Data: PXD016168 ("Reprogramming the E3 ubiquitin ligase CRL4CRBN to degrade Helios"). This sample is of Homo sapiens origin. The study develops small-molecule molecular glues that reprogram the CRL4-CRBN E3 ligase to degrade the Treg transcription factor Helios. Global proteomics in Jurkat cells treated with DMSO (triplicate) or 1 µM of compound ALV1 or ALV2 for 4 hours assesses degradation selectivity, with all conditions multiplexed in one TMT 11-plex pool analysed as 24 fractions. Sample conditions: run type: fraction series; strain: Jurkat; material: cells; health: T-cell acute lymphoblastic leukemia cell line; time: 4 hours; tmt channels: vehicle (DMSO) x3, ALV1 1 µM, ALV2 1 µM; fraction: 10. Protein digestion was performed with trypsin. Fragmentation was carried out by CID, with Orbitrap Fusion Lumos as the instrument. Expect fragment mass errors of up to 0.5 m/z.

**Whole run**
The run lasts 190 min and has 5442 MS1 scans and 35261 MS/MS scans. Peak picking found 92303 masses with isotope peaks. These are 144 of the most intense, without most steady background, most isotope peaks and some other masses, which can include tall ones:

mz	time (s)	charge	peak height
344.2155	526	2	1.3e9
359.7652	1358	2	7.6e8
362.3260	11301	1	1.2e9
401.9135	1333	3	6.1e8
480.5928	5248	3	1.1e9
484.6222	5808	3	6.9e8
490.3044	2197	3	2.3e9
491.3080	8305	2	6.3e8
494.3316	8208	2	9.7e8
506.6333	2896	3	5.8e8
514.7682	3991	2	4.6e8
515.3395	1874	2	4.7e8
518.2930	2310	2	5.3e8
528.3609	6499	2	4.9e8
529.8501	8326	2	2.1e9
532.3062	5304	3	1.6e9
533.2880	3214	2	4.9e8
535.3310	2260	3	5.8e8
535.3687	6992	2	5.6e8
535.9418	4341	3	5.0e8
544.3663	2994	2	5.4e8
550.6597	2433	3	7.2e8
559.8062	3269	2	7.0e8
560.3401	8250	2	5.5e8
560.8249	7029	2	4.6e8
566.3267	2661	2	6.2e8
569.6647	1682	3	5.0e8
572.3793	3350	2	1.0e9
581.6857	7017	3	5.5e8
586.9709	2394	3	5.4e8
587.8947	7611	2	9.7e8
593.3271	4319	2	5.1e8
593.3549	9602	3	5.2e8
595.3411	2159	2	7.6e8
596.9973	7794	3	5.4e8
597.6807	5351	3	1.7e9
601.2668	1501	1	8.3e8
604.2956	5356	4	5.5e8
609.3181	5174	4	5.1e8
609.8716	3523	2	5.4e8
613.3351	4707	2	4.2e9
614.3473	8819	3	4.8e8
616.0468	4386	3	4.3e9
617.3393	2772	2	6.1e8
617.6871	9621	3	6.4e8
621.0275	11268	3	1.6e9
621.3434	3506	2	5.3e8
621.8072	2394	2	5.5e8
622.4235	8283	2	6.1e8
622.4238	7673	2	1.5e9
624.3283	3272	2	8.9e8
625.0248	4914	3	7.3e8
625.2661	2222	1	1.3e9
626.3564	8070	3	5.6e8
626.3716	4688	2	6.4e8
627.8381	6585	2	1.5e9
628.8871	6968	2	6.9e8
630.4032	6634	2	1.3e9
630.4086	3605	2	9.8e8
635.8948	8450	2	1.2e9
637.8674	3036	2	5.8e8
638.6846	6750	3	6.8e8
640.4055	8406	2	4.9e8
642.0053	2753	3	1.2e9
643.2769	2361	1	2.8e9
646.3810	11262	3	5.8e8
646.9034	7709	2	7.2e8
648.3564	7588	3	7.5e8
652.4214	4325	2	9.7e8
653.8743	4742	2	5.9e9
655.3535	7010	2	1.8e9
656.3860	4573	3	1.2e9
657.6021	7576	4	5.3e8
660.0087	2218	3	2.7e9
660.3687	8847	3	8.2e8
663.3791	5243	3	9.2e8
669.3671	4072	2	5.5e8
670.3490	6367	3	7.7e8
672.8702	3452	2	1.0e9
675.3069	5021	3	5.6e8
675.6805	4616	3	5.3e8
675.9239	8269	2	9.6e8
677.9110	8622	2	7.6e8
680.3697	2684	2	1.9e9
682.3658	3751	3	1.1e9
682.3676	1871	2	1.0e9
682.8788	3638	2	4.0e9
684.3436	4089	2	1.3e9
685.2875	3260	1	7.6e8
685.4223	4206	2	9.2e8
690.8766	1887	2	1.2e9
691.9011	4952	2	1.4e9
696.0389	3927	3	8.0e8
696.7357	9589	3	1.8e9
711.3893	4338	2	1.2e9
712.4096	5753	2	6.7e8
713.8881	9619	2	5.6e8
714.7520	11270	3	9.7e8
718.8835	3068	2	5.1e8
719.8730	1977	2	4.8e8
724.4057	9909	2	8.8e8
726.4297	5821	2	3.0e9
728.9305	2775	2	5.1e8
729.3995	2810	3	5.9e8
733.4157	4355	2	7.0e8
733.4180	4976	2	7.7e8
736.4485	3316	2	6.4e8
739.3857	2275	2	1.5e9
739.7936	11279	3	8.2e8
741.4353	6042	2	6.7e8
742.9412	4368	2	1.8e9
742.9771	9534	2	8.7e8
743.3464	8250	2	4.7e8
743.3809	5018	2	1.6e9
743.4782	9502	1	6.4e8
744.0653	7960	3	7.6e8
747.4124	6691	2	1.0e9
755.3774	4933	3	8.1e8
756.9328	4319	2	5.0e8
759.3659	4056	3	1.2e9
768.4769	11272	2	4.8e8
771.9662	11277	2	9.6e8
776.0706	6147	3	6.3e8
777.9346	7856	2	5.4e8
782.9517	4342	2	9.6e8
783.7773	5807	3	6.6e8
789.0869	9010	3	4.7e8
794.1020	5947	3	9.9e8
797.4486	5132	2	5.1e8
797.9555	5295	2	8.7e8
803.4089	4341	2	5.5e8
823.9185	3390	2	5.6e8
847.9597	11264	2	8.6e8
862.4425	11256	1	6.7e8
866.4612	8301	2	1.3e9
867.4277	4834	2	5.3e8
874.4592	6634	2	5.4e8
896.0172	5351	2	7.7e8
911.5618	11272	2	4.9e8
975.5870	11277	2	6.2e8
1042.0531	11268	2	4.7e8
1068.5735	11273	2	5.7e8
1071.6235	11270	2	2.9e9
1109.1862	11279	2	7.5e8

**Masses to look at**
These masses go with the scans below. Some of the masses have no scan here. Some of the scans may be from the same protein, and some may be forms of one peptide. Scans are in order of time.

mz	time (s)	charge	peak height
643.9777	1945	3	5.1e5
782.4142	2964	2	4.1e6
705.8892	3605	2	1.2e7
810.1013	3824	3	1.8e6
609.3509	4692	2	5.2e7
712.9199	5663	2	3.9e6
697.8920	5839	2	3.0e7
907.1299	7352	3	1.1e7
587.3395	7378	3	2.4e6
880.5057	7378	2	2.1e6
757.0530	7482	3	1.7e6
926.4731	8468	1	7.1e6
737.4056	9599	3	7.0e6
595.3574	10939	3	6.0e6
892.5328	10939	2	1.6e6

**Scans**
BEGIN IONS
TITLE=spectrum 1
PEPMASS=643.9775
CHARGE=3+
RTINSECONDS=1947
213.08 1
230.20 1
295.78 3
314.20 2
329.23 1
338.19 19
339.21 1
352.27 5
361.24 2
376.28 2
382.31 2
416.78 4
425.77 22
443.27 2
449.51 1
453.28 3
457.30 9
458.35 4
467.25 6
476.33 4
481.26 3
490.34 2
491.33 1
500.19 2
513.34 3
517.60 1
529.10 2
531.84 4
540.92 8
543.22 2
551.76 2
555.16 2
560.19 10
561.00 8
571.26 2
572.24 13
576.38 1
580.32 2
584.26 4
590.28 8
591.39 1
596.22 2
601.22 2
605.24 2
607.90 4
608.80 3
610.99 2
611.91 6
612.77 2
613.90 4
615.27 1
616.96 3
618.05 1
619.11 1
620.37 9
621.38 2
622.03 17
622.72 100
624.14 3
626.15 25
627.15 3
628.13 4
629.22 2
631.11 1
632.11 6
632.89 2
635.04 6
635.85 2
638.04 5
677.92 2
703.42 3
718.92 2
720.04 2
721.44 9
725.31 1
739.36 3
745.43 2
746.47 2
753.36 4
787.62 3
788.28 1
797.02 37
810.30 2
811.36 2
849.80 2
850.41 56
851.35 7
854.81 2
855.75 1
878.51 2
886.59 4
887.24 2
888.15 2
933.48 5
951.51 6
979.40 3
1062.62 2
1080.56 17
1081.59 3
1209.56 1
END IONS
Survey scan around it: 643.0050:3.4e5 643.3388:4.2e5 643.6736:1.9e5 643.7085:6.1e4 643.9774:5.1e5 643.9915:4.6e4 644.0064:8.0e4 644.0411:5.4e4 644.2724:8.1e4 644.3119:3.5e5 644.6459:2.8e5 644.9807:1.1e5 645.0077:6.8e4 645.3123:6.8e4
Putative peptide: [TMT6plex]-VQYTETEPYHN[Deamidated]YR [confident, 99%]
From: Zinc finger CCCH domain-containing protein 18 (ZC3H18, Q86VM9)
Peak assignments: 850.41 = y6 or b5; 797.02 = b11^2; 425.77 = y6^2; 338.19 = y2; 1080.56 = b7 or y8; 572.24 = y4-H2O; 457.30 = b2; 620.37 = b3; 721.44 = b4; 540.92 = y8^2 or b7^2; 590.28 = y4; 951.51 = b6; 933.48 = b6-H2O; 753.36 = y5; 476.33 = b6^2; 739.36 = b10^2; 703.42 = b4-H2O; 453.28 = y3; 979.40 = y7; 878.51 = b12^2; 621.38 = b3+i; 591.39 = y4+i; 1209.56 = y9

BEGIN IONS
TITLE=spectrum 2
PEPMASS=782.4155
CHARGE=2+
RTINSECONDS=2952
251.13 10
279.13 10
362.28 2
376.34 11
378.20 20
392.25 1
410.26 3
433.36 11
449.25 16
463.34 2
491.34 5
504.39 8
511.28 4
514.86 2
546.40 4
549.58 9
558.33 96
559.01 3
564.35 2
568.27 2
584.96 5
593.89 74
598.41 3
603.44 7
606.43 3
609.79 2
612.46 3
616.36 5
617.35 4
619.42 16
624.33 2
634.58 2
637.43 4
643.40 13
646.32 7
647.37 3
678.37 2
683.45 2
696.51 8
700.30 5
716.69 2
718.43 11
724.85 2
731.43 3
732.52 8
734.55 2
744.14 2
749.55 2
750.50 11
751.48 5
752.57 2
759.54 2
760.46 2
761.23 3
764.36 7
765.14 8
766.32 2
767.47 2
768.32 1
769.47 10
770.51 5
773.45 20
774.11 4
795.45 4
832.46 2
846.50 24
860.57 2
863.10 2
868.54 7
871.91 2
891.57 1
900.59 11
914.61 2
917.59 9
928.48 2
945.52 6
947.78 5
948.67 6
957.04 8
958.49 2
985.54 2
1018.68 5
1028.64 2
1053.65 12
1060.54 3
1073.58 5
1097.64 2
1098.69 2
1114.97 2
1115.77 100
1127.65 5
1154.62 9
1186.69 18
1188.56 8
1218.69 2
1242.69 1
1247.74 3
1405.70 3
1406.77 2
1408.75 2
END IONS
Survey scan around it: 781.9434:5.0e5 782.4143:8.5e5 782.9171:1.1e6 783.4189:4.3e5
Putative peptide: DYVAPTANLDQK[TMT6plex] [confident, 99%]
From: Staphylococcal nuclease domain-containing protein 1 (SND1, Q7KZF4)
Peak assignments: 1115.77 = y8; 558.33 = y8^2; 593.89 = y9^2; 846.50 = y5; 378.20 = b3; 773.45 = p-H2O^2; 1186.69 = y9; 619.42 = y3; 449.25 = b4; 643.40 = y10^2; 900.59 = y6-NH3; 376.34 = y1; 718.43 = b7; 279.13 = b2; 251.13 = a2; 917.59 = y6; 549.58 = y8-H2O^2; 504.39 = y2; 732.52 = y4; 1188.56 = b11; 945.52 = b9; 700.30 = b7-H2O; 1018.68 = y7; 546.40 = b5; 1060.54 = b10; 647.37 = b6; 832.46 = b8; 928.48 = b9-NH3

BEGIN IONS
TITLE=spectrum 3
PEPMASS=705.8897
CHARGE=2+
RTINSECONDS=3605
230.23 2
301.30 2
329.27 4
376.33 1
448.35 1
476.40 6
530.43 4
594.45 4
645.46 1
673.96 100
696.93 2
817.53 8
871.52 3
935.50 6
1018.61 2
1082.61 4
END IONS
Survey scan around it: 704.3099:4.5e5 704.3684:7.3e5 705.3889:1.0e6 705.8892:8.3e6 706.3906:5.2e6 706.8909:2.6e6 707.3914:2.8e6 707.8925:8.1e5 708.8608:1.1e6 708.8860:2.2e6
Putative peptide: [TMT6plex]-VFPEDM[Oxidation]AK[TMT6plex] [confident, 99%]
From: Mediator of RNA polymerase II transcription subunit 10 (MED10, Q9BTT4)
Peak assignments: 817.53 = b5; 476.40 = b2; 935.50 = y6; 594.45 = y3; 1082.61 = y7; 329.27 = b1; 1018.61 = b7-NH3; 301.30 = a1; 448.35 = a2; 376.33 = y1

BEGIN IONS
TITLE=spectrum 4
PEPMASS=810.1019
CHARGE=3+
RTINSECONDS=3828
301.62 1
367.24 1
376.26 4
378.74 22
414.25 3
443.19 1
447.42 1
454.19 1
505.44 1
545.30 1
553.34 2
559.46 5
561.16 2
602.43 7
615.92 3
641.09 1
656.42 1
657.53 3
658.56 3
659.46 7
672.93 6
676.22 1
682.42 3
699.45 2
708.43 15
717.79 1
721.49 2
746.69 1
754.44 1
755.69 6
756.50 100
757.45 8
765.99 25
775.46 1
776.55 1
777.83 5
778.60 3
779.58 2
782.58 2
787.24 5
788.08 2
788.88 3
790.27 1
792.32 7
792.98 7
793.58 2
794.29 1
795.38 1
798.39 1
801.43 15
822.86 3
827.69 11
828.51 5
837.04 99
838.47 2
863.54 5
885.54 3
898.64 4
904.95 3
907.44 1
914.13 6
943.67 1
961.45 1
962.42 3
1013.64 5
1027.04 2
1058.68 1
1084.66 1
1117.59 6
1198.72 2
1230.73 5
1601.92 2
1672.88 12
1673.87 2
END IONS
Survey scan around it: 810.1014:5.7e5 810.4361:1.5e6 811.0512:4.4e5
Putative peptide: [TMT6plex]-HGEEQPPILNADAAPGPEK[TMT6plex] [confident, 99%]
From: Activity-dependent neuroprotector homeobox protein 2 (ADNP2, Q6IQ32)
Peak assignments: 756.50 = y5; 837.04 = b14^2; 765.99 = b12^2; 378.74 = y5^2; 708.43 = b11^2; 801.43 = b13^2; 1672.88 = b14; 827.69 = y6; 757.45 = y5+i; 602.43 = y3; 659.46 = y4; 1117.59 = b8; 914.13 = b16^2; 672.93 = b10^2; 1230.73 = b9; 559.46 = b8^2; 828.51 = y6+i; 1013.64 = y8; 376.26 = y1; 898.64 = y7; 885.54 = b15^2; 615.92 = b9^2; 962.42 = b17^2; 414.25 = y6^2; 682.42 = b4; 1673.87 = b14+i; 1198.72 = y10; 1084.66 = y9

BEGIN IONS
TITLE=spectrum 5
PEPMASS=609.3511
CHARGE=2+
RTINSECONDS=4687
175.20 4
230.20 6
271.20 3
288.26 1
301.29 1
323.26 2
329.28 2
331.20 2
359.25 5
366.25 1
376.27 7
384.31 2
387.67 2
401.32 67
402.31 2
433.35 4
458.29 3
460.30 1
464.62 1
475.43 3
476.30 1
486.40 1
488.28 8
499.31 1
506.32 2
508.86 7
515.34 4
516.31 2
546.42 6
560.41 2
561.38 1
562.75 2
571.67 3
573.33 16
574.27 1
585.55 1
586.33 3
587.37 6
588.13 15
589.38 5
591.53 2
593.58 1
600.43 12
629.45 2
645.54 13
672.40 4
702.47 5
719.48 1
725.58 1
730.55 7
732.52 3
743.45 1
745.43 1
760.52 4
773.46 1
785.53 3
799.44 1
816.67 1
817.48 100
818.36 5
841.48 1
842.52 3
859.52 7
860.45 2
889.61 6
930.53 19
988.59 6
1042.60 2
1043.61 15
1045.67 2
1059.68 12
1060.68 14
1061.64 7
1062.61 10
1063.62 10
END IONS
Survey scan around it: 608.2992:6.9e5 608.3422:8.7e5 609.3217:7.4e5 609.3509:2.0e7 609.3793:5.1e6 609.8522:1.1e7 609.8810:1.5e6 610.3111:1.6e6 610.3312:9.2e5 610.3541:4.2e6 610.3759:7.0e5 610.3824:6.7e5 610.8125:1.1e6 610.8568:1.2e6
Putative peptide: [TMT6plex]-EETIDILR [confident, 99%]
From: Protein CIP2A (CIP2A, Q8TCG1)
Peak assignments: 817.48 = b5; 401.32 = y3; 930.53 = b6; 1043.61 = b7; 600.43 = p-H2O^2; 488.28 = b2; 730.55 = y6; 859.52 = y7; 359.25 = b1; 589.38 = b3; 702.47 = b4; 818.36 = b5+i; 175.20 = y1; 271.20 = y2-NH3; 842.52 = y7-NH3; 860.45 = y7+i; 331.20 = a1; 402.31 = y3+i

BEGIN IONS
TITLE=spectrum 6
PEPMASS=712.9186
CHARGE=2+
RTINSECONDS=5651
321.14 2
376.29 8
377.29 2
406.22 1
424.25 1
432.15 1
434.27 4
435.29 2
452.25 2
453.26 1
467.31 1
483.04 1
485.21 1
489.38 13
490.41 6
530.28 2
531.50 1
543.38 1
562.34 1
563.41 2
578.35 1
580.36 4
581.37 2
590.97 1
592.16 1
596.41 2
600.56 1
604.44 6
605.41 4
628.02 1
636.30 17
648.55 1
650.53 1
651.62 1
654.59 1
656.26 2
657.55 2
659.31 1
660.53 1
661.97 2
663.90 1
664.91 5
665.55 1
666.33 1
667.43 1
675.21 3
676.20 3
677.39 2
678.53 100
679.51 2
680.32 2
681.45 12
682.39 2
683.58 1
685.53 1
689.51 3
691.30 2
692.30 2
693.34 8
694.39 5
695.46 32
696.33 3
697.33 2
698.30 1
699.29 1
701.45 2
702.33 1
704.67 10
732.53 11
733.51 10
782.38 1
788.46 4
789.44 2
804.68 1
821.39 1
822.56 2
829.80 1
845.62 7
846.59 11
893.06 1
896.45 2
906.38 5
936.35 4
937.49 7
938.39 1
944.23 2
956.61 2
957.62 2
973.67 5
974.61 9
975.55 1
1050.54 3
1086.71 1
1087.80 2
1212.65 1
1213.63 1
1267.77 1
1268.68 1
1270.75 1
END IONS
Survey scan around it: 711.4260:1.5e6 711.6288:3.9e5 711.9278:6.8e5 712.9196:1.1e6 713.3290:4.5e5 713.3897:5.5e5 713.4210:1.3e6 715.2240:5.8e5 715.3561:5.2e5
Putative peptide: [TMT6plex]-M[Oxidation]LNQGFLK[TMT6plex] [confident, 99%]
From: F-box only protein 28 (FBXO28, Q9NVF7)
Peak assignments: 636.30 = y3; 489.38 = y2; 732.53 = b4; 693.34 = y4; 376.29 = y1; 604.44 = b3; 936.35 = b6

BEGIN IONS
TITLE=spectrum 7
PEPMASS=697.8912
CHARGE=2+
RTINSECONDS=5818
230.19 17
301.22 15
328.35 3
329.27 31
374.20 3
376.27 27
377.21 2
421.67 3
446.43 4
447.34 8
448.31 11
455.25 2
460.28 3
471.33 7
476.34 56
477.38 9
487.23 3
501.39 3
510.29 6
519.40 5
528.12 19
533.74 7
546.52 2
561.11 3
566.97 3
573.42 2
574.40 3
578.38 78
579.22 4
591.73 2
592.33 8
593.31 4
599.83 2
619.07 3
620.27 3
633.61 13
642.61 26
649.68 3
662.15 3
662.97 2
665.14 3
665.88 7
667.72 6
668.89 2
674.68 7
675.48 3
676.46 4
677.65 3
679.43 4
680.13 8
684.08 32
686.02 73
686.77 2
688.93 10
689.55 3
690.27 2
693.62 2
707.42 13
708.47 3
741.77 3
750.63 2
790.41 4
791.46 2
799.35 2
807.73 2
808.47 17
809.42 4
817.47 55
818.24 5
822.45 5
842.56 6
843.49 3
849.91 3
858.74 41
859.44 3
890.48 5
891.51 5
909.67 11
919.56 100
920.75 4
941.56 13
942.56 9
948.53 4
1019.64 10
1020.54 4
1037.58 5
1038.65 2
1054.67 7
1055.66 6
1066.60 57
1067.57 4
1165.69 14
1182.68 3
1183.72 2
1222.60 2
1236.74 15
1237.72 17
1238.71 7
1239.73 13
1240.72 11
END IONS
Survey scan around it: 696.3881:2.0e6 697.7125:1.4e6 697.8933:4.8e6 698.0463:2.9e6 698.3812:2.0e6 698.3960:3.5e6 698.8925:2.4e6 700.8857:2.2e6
Against scan 3, the neutral mass is about 16.00 Da lighter. The peaks in common include that scan's b1, b2, b5 and y1. Moved by the same mass: scan 3's y3 to 578.38, y6 to 919.56, y7 to 1066.60.
Putative peptide: [TMT6plex]-VFPEDMAK[TMT6plex] [confident, 99%]
From: Mediator of RNA polymerase II transcription subunit 10 (MED10, Q9BTT4)
Peak assignments: 919.56 = y6; 578.38 = y3; 1066.60 = y7; 476.34 = b2; 817.47 = b5; 329.27 = b1; 376.27 = y1; 301.22 = a1; 448.31 = a2; 688.93 = p-H2O^2; 1019.64 = b7; 477.38 = b2+i; 447.34 = y2; 822.45 = y5; 579.22 = y3+i; 1067.57 = y7+i; 920.75 = y6+i; 948.53 = b6; 676.46 = y4-NH3; 1020.54 = b7+i; 460.28 = y6^2; 799.35 = b5-H2O; 377.21 = y1+i; 573.42 = b3

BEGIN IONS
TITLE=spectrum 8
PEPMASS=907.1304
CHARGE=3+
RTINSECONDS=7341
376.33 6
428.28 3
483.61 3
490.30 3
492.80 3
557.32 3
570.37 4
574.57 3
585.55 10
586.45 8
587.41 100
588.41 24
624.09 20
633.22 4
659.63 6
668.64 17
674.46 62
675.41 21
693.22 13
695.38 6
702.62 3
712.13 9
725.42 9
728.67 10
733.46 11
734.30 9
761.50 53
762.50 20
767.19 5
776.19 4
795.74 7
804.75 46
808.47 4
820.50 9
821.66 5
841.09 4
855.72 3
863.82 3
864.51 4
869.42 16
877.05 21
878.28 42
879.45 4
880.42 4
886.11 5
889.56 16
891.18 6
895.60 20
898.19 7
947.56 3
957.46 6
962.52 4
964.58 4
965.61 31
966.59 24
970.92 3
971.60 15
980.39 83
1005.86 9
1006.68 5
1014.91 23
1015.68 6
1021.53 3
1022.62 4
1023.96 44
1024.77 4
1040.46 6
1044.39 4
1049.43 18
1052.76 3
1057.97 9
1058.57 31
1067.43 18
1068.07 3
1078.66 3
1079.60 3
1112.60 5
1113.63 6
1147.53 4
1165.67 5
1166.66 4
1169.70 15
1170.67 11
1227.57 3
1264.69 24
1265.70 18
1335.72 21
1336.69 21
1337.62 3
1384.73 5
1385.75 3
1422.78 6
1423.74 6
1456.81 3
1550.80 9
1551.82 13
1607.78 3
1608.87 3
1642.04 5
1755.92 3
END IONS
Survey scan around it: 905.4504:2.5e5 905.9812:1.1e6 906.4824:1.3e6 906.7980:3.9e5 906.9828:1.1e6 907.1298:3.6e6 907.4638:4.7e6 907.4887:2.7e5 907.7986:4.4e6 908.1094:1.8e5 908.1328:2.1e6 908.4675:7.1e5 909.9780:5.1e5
Putative peptide: [TMT6plex]-PTGTFSSGGGSVASQGFGFSSPNK[TMT6plex] [confident, 99%]
From: Nuclear pore complex protein Nup214 (NUP214, P35658)
Peak assignments: 587.41 = y3; 980.39 = b19^2; 674.46 = y4; 761.50 = y5; 804.75 = b16^2; 1023.96 = b20^2; 878.28 = b17^2 or y16^2; 965.61 = y7; 966.59 = y7+i; 1264.69 = b12; 588.41 = y3+i; 1335.72 = b13; 1336.69 = b13+i; 675.41 = y4+i; 624.09 = b12-H2O^2; 762.50 = y5+i; 1265.70 = b12+i; 1067.43 = y20^2 or b21^2; 668.64 = b13^2; 889.56 = b7-H2O; 1169.70 = y9; 693.22 = y11^2; 733.46 = b5; 1170.67 = y9+i; 728.67 = y12^2; 585.55 = y9^2; 1057.97 = b21-H2O^2; 1550.80 = b15; 820.50 = b6; 712.13 = b14^2; 1422.78 = b14; 376.33 = y1; 1423.74 = b14+i; 1384.73 = y11; 1165.67 = b11; 1112.60 = y8; 570.37 = y3-NH3; 964.58 = b8; 1147.53 = b11-H2O; 1166.66 = b11+i; 428.28 = b2; 1755.92 = y16; 1607.78 = b16; 1385.75 = y11+i; 490.30 = y2; 1608.87 = b16+i; 1078.66 = b10; 1021.53 = b9

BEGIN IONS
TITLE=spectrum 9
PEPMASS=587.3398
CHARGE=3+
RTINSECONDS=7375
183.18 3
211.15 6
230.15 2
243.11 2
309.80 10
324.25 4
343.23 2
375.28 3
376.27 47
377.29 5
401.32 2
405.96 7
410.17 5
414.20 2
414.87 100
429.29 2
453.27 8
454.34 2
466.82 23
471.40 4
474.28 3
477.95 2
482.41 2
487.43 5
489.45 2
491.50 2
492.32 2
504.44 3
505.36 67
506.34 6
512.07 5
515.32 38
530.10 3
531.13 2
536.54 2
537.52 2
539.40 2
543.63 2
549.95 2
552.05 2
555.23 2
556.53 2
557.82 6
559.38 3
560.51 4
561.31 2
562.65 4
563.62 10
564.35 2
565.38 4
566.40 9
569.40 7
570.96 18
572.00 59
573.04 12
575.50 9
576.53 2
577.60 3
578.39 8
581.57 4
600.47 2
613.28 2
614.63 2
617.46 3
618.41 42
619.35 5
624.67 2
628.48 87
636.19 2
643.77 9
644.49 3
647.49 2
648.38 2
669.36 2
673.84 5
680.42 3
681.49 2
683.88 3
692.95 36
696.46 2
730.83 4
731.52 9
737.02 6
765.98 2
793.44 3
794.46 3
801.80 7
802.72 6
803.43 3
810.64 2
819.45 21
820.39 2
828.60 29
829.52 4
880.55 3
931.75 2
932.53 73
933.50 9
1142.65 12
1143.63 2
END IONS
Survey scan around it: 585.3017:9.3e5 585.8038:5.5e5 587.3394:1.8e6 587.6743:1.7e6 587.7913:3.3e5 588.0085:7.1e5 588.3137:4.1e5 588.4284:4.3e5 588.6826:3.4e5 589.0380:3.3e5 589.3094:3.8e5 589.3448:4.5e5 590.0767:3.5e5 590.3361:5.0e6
Putative peptide: [TMT6plex]-QAMGSDLPIIEK[TMT6plex] [confident, 99%]
From: Phosphatidylinositide phosphatase SAC2 (INPP5F, Q9Y2H2)
Peak assignments: 414.87 = y5^2; 628.48 = b10^2; 932.53 = b7; 505.36 = y2; 572.00 = b9^2; 376.27 = y1; 618.41 = y3; 515.32 = b8^2; 692.95 = b11^2; 828.60 = y5; 466.82 = b7^2; 819.45 = b6; 1142.65 = b9; 309.80 = y3^2; 731.52 = y4; 933.50 = b7+i; 377.29 = y1+i; 471.40 = y6^2; 829.52 = y5+i; 617.46 = b4; 429.29 = b2; 820.39 = b6+i

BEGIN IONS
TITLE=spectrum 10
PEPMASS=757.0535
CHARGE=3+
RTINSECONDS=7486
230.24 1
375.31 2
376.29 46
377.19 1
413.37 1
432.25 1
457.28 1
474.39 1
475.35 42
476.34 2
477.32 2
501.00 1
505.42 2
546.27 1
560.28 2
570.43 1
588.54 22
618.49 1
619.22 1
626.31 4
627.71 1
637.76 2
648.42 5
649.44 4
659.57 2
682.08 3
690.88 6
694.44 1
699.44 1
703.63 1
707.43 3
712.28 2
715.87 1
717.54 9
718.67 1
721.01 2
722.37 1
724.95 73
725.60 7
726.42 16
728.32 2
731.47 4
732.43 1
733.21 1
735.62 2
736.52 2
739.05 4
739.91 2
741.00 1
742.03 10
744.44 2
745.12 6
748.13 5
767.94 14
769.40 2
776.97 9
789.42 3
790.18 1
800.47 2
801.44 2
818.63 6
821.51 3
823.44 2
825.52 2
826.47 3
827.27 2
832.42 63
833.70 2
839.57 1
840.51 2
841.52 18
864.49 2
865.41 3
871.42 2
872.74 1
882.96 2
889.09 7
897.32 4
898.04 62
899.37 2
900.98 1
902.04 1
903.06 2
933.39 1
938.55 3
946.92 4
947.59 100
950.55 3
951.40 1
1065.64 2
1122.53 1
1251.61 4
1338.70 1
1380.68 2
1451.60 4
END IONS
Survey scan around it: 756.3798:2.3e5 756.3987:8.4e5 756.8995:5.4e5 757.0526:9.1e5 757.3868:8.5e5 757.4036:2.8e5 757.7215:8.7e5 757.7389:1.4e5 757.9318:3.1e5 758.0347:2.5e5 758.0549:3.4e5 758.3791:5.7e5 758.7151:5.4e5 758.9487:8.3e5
Putative peptide: [TMT6plex]-MAQFNEDGEEATELVK[TMT6plex] [confident, 99%]
From: Membrane-associated phosphatidylinositol transfer protein 2 (PITPNM2, Q9BZ72)
Peak assignments: 947.59 = b15^2; 724.95 = y11^2; 832.42 = b13-H2O^2; 898.04 = b14^2; 376.29 = y1; 475.35 = y2; 588.54 = y3; 841.52 = b13^2; 726.42 = b11^2; 767.94 = b12-H2O^2; 717.54 = y4; 776.97 = b12^2; 889.09 = b14-H2O^2; 690.88 = b10^2; 818.63 = y5; 1451.60 = b11; 626.31 = b9^2; 1251.61 = b9; 938.55 = b15-H2O^2; 821.51 = b5; 707.43 = b4; 950.55 = b6; 801.44 = y5-NH3; 1380.68 = b10; 800.47 = y5-H2O; 476.34 = y2+i; 377.19 = y1+i; 718.67 = y4+i; 951.40 = b6+i

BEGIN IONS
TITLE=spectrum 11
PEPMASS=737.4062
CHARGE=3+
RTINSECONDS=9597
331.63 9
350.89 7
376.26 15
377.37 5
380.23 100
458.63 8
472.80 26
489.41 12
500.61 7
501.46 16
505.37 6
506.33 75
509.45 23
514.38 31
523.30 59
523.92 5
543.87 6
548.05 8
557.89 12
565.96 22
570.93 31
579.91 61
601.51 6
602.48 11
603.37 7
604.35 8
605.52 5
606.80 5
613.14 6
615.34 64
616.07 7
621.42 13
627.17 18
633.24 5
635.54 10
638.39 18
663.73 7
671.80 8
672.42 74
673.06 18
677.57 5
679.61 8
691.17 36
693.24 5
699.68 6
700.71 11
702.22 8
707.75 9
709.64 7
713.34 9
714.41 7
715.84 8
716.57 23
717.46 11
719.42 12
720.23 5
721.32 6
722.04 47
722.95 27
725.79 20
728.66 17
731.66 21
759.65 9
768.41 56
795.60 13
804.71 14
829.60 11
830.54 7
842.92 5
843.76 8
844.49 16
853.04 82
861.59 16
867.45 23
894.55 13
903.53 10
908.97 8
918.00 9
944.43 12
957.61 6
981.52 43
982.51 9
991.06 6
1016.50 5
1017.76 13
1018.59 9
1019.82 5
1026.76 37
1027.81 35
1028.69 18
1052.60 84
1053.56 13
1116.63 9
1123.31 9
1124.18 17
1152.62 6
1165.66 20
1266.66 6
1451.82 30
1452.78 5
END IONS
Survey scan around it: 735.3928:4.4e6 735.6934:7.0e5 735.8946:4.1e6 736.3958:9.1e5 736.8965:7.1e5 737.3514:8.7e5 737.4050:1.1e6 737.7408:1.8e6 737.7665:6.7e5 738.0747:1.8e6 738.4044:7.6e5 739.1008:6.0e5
Putative peptide: [TMT6plex]-K[TMT6plex]GDANTIANVFDTVMR [confident, 99%]
From: Membrane-associated phosphatidylinositol transfer protein 2 (PITPNM2, Q9BZ72)
Peak assignments: 380.23 = b3^2; 1052.60 = y9; 853.04 = b12^2; 506.33 = y4; 672.42 = b9^2; 615.34 = b8^2; 579.91 = b7^2; 523.30 = b6^2; 768.41 = y6; 722.04 = b10^2; 981.52 = y8; 691.17 = y12^2; 1451.82 = y13; 472.80 = b5^2; 867.45 = y7; 1165.66 = y10; 894.55 = b13-H2O^2; 621.42 = y5; 1053.56 = y9+i; 795.60 = b11^2; 903.53 = b13^2; 759.65 = b3; 982.51 = y8+i; 604.35 = y5-NH3; 1266.66 = y11; 1452.78 = y13+i

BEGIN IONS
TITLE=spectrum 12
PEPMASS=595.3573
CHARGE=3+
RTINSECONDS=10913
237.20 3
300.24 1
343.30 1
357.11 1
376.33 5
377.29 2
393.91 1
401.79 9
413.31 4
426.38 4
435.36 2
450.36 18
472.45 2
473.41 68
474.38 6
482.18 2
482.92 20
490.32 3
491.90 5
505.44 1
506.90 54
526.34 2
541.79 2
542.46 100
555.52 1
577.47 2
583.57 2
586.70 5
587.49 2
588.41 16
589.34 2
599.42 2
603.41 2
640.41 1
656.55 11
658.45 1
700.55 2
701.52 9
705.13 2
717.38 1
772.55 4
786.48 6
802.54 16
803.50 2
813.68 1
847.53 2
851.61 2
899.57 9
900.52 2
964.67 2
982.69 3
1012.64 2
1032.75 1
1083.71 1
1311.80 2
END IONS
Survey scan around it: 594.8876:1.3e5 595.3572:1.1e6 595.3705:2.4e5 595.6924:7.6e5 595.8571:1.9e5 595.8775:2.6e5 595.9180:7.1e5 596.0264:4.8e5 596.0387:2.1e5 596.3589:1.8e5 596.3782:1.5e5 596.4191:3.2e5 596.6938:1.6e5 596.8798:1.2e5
Putative peptide: [TMT6plex]-DEALQILALDPK[TMT6plex] [confident, 98%]
From: Activity-dependent neuroprotector homeobox protein 2 (ADNP2, Q6IQ32)
Peak assignments: 542.46 = b8^2; 473.41 = y2; 506.90 = b7^2; 450.36 = b6^2; 588.41 = y3; 701.52 = y4; 899.57 = b6; 786.48 = b5; 376.33 = y1; 772.55 = y5; 237.20 = y2^2; 705.13 = b11^2; 589.34 = y3+i; 1311.80 = b10; 1012.64 = b7; 377.29 = y1+i; 900.52 = b6+i; 1083.71 = b8

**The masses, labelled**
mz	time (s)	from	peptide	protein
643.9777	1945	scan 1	[TMT6plex]-VQYTETEPYHN[Deamidated]YR	ZC3H18
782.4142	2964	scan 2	DYVAPTANLDQK[TMT6plex]	SND1
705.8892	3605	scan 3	[TMT6plex]-VFPEDM[Oxidation]AK[TMT6plex]	MED10
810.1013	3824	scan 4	[TMT6plex]-HGEEQPPILNADAAPGPEK[TMT6plex]	ADNP2
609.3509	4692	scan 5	[TMT6plex]-EETIDILR	CIP2A
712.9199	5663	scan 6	[TMT6plex]-M[Oxidation]LNQGFLK[TMT6plex]	FBXO28
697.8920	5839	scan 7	[TMT6plex]-VFPEDMAK[TMT6plex]	MED10
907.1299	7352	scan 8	[TMT6plex]-PTGTFSSGGGSVASQGFGFSSPNK[TMT6plex]	NUP214
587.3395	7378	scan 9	[TMT6plex]-QAMGSDLPIIEK[TMT6plex]	INPP5F
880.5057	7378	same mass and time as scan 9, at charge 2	[TMT6plex]-QAMGSDLPIIEK[TMT6plex]	INPP5F
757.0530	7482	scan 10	[TMT6plex]-MAQFNEDGEEATELVK[TMT6plex]	PITPNM2
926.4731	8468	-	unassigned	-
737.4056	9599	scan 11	[TMT6plex]-K[TMT6plex]GDANTIANVFDTVMR	PITPNM2
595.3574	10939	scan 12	[TMT6plex]-DEALQILALDPK[TMT6plex]	ADNP2
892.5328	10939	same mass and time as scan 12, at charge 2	[TMT6plex]-DEALQILALDPK[TMT6plex]	ADNP2

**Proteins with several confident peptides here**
- Scans 4 and 12: 2 peptides of Activity-dependent neuroprotector homeobox protein 2 (ADNP2, Q6IQ32). These scans cover residues 992-1010 and 1033-1044 of its 1131 residues.
- Scans 10 and 11: 2 peptides of Membrane-associated phosphatidylinositol transfer protein 2 (PITPNM2, Q9BZ72). These scans cover residues 257-272 and 446-461 of its 1349 residues.